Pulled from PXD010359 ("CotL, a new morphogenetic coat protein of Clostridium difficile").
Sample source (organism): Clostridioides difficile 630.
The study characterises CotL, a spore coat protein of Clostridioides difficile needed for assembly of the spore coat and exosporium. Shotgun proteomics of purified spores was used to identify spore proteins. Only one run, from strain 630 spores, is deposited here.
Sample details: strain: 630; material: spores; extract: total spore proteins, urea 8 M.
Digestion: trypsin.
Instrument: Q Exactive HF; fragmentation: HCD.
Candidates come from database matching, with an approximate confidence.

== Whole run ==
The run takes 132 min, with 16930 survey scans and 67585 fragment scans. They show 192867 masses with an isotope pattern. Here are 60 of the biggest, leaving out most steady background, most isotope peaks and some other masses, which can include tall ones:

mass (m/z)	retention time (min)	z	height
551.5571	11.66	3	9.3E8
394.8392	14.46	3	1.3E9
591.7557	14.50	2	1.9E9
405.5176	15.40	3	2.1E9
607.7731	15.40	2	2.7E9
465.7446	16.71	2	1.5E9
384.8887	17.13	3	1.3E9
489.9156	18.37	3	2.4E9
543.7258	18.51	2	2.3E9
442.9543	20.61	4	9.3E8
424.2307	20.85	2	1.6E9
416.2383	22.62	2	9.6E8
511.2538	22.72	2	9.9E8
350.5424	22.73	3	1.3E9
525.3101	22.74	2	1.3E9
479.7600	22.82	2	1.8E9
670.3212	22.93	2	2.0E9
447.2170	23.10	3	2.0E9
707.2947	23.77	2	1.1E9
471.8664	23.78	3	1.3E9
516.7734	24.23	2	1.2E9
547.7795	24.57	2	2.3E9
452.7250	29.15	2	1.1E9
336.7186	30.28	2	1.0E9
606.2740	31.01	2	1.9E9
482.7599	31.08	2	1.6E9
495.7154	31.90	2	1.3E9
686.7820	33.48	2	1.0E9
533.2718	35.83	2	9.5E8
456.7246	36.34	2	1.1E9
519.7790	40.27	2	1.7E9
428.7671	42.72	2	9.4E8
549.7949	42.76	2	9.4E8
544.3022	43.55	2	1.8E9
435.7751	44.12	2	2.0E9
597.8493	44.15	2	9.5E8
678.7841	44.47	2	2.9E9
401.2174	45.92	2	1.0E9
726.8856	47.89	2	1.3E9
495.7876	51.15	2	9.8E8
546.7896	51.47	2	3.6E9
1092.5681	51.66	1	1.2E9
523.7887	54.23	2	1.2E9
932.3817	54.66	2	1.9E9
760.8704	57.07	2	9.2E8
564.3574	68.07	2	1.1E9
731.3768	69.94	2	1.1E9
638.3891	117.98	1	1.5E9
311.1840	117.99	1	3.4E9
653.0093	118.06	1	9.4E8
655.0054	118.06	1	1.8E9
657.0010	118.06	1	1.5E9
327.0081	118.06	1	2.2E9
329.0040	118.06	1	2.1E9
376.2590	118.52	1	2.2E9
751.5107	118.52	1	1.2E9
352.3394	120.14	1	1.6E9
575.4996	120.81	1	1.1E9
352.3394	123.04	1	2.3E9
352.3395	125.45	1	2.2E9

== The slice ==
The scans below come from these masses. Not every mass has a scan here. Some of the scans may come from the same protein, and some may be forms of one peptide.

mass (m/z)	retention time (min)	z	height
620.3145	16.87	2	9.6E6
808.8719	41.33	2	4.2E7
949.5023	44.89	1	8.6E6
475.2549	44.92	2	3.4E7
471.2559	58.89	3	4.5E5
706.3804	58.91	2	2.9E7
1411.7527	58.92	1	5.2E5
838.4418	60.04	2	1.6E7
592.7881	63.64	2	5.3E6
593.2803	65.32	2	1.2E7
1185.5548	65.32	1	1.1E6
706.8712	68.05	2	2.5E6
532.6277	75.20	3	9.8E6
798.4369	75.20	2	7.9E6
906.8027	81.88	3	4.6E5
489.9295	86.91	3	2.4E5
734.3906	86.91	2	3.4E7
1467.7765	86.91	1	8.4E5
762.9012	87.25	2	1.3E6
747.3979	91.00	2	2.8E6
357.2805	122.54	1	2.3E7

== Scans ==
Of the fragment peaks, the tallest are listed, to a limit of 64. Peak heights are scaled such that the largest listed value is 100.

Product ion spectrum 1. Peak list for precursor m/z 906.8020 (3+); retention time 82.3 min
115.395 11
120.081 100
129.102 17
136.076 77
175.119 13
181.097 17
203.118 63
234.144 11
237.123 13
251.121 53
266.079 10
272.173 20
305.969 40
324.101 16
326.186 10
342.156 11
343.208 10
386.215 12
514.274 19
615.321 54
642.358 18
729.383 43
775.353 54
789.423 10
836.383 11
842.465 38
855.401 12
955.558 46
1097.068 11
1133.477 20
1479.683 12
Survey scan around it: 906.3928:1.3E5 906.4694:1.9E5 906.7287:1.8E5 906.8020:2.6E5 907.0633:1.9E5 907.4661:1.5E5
Suggested sequence: YC[+57.0215]ANIVDTQLKNNEVILSGEIPAR as its M+1 isotope (0.80)
Source protein: Tetracycline resistance protein Tn5397 (tetM, Q188V1), if the peptide is right
Ions assigned: immonium Y 136.076, y1 175.119, b2 324.101, y3-NH3 326.186, y3 343.208, y6 642.358, y7 729.383, y8 842.465, y9 955.558

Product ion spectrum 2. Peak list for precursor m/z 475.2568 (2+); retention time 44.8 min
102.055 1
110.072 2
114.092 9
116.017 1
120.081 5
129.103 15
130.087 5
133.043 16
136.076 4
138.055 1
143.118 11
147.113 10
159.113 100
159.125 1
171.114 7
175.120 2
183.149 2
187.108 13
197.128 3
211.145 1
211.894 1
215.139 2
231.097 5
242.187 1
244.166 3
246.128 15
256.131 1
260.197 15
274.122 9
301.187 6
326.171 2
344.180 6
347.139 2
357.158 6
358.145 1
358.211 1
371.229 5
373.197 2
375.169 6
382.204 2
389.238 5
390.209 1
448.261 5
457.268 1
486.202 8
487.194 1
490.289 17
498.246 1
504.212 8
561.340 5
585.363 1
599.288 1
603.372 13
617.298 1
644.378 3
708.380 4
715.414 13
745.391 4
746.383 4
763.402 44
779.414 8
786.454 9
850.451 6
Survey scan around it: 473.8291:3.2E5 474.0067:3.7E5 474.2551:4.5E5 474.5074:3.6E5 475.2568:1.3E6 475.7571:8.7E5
Suggested sequence: SVC[+57.0215]LTELK (0.99)
Source protein: Tetracycline resistance protein Tn5397 (tetM, Q188V1)
Ions assigned: immonium E 102.055, y1-H2O 129.103, y1-NH3 130.087, immonium C(cam) 133.043, y1 147.113, a2 159.113, b2 187.108, int. LT-H2O 197.128, int. LT 215.139, int. TE 231.097, y2-H2O 242.187, int. C[+57.0215]L-CO 246.128, y2 260.197, int. C[+57.0215]L 274.122, int. LTE-H2O 326.171, int. LTE 344.180, b3 347.139, int. C[+57.0215]LT-H2O 357.158, y3-H2O 371.229, y6-H2O(2+) 373.197, int. C[+57.0215]LT 375.169, y6(2+) 382.204, y3 389.238, int. LTEL 457.268, y4 490.289, int. C[+57.0215]LTE 504.212, y5-H2O 585.363, y5 603.372, y6-H2O 745.391, y6-NH3 746.383, y6 763.402

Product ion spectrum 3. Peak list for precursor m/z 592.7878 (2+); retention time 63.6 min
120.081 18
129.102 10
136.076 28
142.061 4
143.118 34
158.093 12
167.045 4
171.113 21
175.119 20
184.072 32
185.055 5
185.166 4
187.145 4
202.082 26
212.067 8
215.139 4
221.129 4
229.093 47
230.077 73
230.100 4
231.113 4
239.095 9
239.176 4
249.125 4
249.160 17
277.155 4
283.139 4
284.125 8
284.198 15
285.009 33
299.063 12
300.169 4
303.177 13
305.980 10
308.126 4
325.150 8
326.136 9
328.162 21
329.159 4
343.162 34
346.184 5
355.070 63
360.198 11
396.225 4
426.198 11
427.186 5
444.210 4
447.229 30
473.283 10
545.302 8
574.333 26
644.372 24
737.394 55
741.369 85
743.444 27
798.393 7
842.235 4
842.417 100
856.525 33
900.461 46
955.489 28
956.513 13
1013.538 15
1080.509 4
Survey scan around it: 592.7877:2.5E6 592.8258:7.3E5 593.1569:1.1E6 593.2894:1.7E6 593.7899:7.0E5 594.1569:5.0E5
Suggested sequence: NDLTFFTNGR (0.99)
Source protein: Tetracycline resistance protein Tn5397 (tetM, Q188V1)
Ions assigned: immonium F 120.081, y1-NH3 158.093, y1 175.119, a2 202.082, b2-H2O 212.067, b2 230.077, b3-H2O 325.150, b3-NH3 326.136, y3-NH3 329.159, b3 343.162, y3 346.184, b4-H2O 426.198, b4-NH3 427.186, b4 444.210, y4 447.229, y6 741.369, y7 842.417, y8 955.489

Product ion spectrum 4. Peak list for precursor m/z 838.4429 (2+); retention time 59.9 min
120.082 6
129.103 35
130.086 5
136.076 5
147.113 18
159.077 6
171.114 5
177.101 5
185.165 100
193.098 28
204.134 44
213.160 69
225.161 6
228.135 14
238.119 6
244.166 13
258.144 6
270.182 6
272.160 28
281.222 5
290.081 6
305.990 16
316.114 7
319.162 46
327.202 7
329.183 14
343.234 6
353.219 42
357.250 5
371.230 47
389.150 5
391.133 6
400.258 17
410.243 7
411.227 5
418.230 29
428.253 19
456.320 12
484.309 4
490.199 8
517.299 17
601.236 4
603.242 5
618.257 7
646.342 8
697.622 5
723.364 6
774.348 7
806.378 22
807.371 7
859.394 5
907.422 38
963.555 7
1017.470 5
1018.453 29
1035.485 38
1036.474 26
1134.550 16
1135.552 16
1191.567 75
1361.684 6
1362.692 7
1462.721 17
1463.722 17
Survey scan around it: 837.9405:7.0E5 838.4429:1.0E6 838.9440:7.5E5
Suggested sequence: none found

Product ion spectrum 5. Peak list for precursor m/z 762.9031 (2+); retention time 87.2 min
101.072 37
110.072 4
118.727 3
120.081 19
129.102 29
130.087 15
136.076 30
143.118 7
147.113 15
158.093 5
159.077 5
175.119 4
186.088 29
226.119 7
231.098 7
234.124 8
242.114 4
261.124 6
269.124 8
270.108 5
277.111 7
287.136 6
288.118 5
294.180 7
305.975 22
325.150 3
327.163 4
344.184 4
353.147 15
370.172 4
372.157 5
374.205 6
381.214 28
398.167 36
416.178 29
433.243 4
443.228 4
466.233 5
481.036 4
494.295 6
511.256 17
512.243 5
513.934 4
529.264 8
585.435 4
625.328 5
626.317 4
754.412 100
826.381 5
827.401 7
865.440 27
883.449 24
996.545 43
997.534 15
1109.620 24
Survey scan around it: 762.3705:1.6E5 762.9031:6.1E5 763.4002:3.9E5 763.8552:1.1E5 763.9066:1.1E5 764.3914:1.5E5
Suggested sequence: [+57.0215]-AGTELLEPYLSFK (0.65)
Source protein: Tetracycline resistance protein Tn5397 (tetM, Q188V1), if the peptide is right
Ions assigned: a1 101.072, immonium F 120.081, y1-H2O 129.102, y1-NH3 130.087, immonium Y 136.076, y1 147.113, a2 158.093, int. GT 159.077, b2 186.088, int. TE 231.098, int. PY 261.124, b3-H2O 269.124, int. GTE-H2O 270.108, b3 287.136, int. GTE 288.118, y2 294.180, int. TEL 344.184, int. PYL 374.205, y3 381.214, b4-H2O 398.167, b4 416.178, y4 494.295, b5-H2O 511.256, b5 529.264, y6 754.412, y7-H2O 865.440, y7 883.449, y8 996.545, y9 1109.620

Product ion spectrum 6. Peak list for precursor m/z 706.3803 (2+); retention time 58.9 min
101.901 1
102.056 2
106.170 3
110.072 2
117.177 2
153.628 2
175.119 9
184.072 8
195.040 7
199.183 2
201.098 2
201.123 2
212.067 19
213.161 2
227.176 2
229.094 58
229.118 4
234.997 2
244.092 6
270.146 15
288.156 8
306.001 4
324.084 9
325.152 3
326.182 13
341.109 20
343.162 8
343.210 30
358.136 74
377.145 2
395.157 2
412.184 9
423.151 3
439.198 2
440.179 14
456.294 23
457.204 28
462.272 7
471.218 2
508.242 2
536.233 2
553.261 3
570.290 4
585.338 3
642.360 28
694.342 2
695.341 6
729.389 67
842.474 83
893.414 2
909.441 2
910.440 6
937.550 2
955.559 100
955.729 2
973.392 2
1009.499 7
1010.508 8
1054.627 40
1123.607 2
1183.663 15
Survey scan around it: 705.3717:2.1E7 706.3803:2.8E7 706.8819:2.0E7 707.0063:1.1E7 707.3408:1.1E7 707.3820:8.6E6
Suggested sequence: NNEVILSGEIPAR (0.99)
Source protein: Tetracycline resistance protein Tn5397 (tetM, Q188V1)
Ions assigned: immonium E 102.056, y1 175.119, a2 201.098, int. LS 201.123, b2-NH3 212.067, int. VI 213.161, int. IL 227.176, b2 229.094, int. EV 229.118, int. NE 244.092, int. NEV-H2O 325.152, y3-NH3 326.182, b3-NH3 341.109, int. NEV 343.162, y3 343.210, b3 358.136, b4-H2O 439.198, b4-NH3 440.179, y4 456.294, b4 457.204, b5-NH3 553.261, b5 570.290, y5 585.338, y6 642.360, y7 729.389, y8 842.474, y9-H2O 937.550, y9 955.559, y10 1054.627, y11 1183.663

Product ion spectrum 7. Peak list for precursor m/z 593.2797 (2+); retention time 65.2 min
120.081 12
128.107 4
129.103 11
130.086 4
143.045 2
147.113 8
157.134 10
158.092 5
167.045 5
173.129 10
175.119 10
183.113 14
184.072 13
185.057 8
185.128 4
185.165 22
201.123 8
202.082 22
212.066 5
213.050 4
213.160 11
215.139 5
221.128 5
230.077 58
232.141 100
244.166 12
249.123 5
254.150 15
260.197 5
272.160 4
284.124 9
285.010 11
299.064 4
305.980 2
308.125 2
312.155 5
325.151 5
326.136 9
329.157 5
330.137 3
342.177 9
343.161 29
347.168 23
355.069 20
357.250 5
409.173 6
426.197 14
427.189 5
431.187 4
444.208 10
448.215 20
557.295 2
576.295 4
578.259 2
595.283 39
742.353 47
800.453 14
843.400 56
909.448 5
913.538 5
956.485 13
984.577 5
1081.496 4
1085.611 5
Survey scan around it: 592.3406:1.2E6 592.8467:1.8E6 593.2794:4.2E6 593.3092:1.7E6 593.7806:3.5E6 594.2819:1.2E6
Relative to scan 3, the neutral mass is about 0.98 Da heavier. Shared peaks include scan 3's b2, b3, b4 and y1. Moved by the same mass: scan 3's y3 to 347.168, y4 to 448.215, y6 to 742.353, y7 to 843.400, y8 to 956.485.
Suggested sequence: NDLTFFTN[+0.9840]GR (0.99)
Source protein: Tetracycline resistance protein Tn5397 (tetM, Q188V1)
Ions assigned: immonium F 120.081, y1-NH3 158.092, y1 175.119, a2 202.082, b2-H2O 212.066, b2-NH3 213.050, int. LT 215.139, int. TF-CO 221.128, b2 230.077, y2 232.141, int. TF 249.123, b3-H2O 325.151, b3-NH3 326.136, y3-H2O 329.157, y3-NH3 330.137, b3 343.161, y3 347.168, b4-H2O 426.197, y4-NH3 431.187, b4 444.208, y4 448.215, y5-NH3 578.259, y5 595.283, y6 742.353, y7 843.400, y8 956.485

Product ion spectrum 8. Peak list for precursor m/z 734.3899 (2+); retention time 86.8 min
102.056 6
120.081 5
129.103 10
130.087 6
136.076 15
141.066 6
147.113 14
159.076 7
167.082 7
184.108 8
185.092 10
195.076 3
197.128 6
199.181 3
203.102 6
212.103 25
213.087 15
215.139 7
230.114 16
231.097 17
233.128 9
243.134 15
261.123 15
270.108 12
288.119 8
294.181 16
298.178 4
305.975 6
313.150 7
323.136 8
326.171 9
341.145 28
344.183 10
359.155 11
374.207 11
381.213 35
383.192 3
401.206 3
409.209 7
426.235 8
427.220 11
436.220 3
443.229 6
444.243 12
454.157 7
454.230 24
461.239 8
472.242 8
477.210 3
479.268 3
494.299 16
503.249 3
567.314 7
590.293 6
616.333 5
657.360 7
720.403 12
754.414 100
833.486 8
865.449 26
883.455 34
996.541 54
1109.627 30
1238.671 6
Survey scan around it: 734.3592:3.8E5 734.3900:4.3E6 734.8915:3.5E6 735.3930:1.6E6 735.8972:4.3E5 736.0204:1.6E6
Suggested sequence: AGTELLEPYLSFK (0.99)
Source protein: Tetracycline resistance protein Tn5397 (tetM, Q188V1)
Ions assigned: immonium E 102.056, immonium F 120.081, y1-H2O 129.103, y1-NH3 130.087, immonium Y 136.076, int. GT-H2O 141.066, y1 147.113, int. GT 159.076, int. TE-CO 203.102, b3-H2O 212.103, int. TE-H2O 213.087, int. EL-CO 215.139, b3 230.114, int. TE 231.097, int. PY-CO 233.128, int. EL 243.134, int. PY 261.123, int. GTE-H2O 270.108, int. GTE 288.119, y2 294.181, int. TEL-H2O 326.171, b4-H2O 341.145, int. TEL 344.183, b4 359.155, int. PYL 374.207, y3 381.213, int. GTEL 401.206, a5 444.243, b5-H2O 454.230, int. PYLS 461.239, b5 472.242, y4 494.299, int. LEPY 503.249, b6-H2O 567.314, y5 657.360, y6 754.414, y7-H2O 865.449, y7 883.455, y8 996.541, y9 1109.627, y10 1238.671

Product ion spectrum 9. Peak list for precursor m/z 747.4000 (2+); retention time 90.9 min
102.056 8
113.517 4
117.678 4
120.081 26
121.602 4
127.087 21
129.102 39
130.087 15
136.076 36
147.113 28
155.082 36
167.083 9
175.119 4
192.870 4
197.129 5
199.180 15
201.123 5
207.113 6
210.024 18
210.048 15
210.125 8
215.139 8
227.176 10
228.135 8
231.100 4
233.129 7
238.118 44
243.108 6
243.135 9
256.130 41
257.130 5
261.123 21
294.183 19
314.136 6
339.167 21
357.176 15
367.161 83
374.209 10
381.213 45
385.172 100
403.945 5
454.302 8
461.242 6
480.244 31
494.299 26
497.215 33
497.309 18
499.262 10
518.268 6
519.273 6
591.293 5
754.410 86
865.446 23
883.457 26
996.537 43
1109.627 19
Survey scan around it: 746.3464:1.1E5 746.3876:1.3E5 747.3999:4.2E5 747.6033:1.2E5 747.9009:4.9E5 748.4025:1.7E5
Compared with scan 8, this peptide measures about 26.02 Da heavier. Shared peaks include that scan's y1, y2, y3, y4, y6, y7, y8 and y9. Moved by the same mass: scan 8's b3 to 256.130, b4 to 385.172.
Suggested sequence: [+26.0157]-AGTELLEPYLSFK (0.85)
Source protein: Tetracycline resistance protein Tn5397 (tetM, Q188V1)
Ions assigned: immonium E 102.056, immonium F 120.081, a2 127.087, y1-H2O 129.102, y1-NH3 130.087, immonium Y 136.076, y1 147.113, b2 155.082, int. LL-CO 199.180, int. LS 201.123, int. EL-CO 215.139, int. LL 227.176, a3 228.135, int. PY-CO 233.129, b3-H2O 238.118, int. EL 243.135, b3 256.130, int. PY 261.123, y2 294.183, a4 357.176, b4-H2O 367.161, int. PYL 374.209, y3 381.213, b4 385.172, int. PYLS 461.242, b5-H2O 480.244, y4 494.299, y6 754.410, y7-H2O 865.446, y7 883.457, y8 996.537, y9 1109.627

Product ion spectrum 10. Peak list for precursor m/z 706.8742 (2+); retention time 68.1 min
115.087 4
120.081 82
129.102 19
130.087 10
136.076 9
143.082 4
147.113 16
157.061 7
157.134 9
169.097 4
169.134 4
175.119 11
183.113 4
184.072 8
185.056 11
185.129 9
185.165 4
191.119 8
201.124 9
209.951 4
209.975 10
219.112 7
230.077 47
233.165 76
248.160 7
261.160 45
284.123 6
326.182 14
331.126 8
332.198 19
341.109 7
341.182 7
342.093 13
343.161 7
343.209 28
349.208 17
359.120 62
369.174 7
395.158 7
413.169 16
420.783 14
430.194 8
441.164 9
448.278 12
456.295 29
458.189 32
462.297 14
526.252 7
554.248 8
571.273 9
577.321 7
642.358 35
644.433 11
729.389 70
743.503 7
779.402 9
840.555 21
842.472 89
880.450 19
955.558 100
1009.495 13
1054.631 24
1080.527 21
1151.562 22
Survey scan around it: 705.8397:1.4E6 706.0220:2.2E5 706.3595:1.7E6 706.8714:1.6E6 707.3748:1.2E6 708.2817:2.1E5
Relative to scan 6, this peptide measures about 0.99 Da heavier. The peaks in common include that scan's y1, y3, y4, y6, y7, y8, y9 and y10. Moved by the same mass: that scan's b2 to 230.077, b3 to 359.120, b4 to 458.189, b5 to 571.273.
Suggested sequence: NN[+0.9840]EVILSGEIPAR (0.90); alternatively N[+0.9840]NEVILSGEIPAR (0.05)
Source protein: Tetracycline resistance protein Tn5397 (tetM, Q188V1)
Ions assigned (top candidate): int. PA 169.097, y1 175.119, int. LS-H2O 183.113, int. LS 201.124, b2 230.077, y3-NH3 326.182, a3 331.126, b3-H2O 341.109, b3-NH3 342.093, y3 343.209, b3 359.120, a4 430.194, b4-NH3 441.164, y4 456.295, b4 458.189, b5-NH3 554.248, b5 571.273, y6 642.358, y7 729.389, y8 842.472, y9 955.558, y10 1054.631

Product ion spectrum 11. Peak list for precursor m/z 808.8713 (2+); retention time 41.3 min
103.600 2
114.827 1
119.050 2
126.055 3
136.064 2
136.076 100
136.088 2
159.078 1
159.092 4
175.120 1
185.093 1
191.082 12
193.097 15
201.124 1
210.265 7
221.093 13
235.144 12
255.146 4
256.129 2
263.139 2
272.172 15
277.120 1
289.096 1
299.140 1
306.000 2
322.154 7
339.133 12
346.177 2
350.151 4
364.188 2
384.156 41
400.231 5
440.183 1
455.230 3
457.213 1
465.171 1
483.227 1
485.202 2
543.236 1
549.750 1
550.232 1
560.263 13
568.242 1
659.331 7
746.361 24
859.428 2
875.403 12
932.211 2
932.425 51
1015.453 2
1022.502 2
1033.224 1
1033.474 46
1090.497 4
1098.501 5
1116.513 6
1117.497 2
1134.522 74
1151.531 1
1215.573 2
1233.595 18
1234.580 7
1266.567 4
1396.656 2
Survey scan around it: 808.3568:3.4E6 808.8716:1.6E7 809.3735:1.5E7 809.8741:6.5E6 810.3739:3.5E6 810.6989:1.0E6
Suggested sequence: GYYVTTGESVC[+57.0215]QPR (0.99)
Source protein: Tetracycline resistance protein Tn5397 (tetM, Q188V1)
Ions assigned: immonium Y 136.076, int. TG 159.078, y1 175.120, a2 193.097, int. VT 201.124, b2 221.093, int. YV-CO 235.144, y2-NH3 255.146, int. YV 263.139, y2 272.172, int. C[+57.0215]Q 289.096, int. YVT-H2O 346.177, int. YVT 364.188, b3 384.156, y3 400.231, a4 455.230, b4 483.227, y4-NH3 543.236, y4 560.263, y5 659.331, y6 746.361, y7 875.403, y8 932.425, y9 1033.474, y10-H2O 1116.513, y10-NH3 1117.497, y10 1134.522, y11-H2O 1215.573, y11 1233.595, y12 1396.656

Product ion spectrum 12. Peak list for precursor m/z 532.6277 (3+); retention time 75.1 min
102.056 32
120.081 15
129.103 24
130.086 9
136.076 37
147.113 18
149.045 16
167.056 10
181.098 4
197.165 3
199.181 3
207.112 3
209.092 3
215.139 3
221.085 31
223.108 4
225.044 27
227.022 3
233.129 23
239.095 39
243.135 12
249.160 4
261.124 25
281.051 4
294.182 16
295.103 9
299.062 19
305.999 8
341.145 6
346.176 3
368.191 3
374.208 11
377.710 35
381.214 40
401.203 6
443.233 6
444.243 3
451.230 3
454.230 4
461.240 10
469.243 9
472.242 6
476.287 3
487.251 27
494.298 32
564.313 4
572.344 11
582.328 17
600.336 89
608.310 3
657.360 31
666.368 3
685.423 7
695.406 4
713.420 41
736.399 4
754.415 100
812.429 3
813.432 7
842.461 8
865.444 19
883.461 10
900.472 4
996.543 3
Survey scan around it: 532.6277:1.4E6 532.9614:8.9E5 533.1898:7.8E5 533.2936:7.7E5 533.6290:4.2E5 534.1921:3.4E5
Relative to scan 8, the neutral mass is about 128.10 Da heavier. Shared peaks include that scan's y1, y2, y3, y4, y5, y6, y7 and y8. Shifted by that mass: scan 8's b4 to 487.251 (b5 here), b5 to 600.336 (b6 here).
Suggested sequence: KAGTELLEPYLSFK (0.99)
Source protein: Tetracycline resistance protein Tn5397 (tetM, Q188V1)
Ions assigned: immonium E 102.056, b3-H2O(2+) 120.081, y1-H2O 129.103, y1-NH3 130.086, immonium Y 136.076, y1 147.113, int. EL-CO 215.139, int. PY-CO 233.129, int. EL 243.135, int. PY 261.124, y2 294.182, int. PYL 374.208, y6(2+) 377.710, y3 381.214, int. GTEL 401.203, int. PYLS 461.240, b5-H2O 469.243, y4-H2O 476.287, b5 487.251, y4 494.298, a6 572.344, b6-H2O 582.328, b6 600.336, int. PYLSF 608.310, y5 657.360, a7 685.423, b7-H2O 695.406, b7 713.420, y6-H2O 736.399, y6 754.415, b8 842.461, y7-H2O 865.444, y7 883.461, y8 996.543

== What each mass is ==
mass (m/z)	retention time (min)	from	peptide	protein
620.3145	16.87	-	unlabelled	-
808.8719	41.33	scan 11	GYYVTTGESVC[+57.0215]QPR	tetM
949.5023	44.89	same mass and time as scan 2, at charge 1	SVC[+57.0215]LTELK	tetM
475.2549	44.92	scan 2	SVC[+57.0215]LTELK	tetM
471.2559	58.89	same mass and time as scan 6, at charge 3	NNEVILSGEIPAR	tetM
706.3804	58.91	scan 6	NNEVILSGEIPAR	tetM
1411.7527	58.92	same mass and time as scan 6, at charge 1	NNEVILSGEIPAR	tetM
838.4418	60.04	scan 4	unlabelled	-
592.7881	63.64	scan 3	NDLTFFTNGR	tetM
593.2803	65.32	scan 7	NDLTFFTN[+0.9840]GR	tetM
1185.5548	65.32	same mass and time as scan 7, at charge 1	NDLTFFTN[+0.9840]GR	tetM
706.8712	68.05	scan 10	NN[+0.9840]EVILSGEIPAR (site uncertain)	tetM
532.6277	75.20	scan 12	KAGTELLEPYLSFK	tetM
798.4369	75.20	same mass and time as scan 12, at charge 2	KAGTELLEPYLSFK	tetM
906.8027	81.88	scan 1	YC[+57.0215]ANIVDTQLKNNEVILSGEIPAR as its M+1 isotope (uncertain)	tetM, if the peptide is right
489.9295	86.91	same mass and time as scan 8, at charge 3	AGTELLEPYLSFK	tetM
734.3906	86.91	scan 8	AGTELLEPYLSFK	tetM
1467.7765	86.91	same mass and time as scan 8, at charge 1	AGTELLEPYLSFK	tetM
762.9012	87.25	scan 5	[+57.0215]-AGTELLEPYLSFK (uncertain)	tetM, if the peptide is right
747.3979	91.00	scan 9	[+26.0157]-AGTELLEPYLSFK	tetM
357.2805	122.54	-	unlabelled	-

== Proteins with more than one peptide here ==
- Scans 2, 3, 6, 7, 8, 9, 10, 11 and 12: 6 peptides of Tetracycline resistance protein Tn5397 (tetM, Q188V1). These scans cover residues 530-543, 572-584 and 591-622 of its 639 residues. Scans 1 and 5 may belong here too.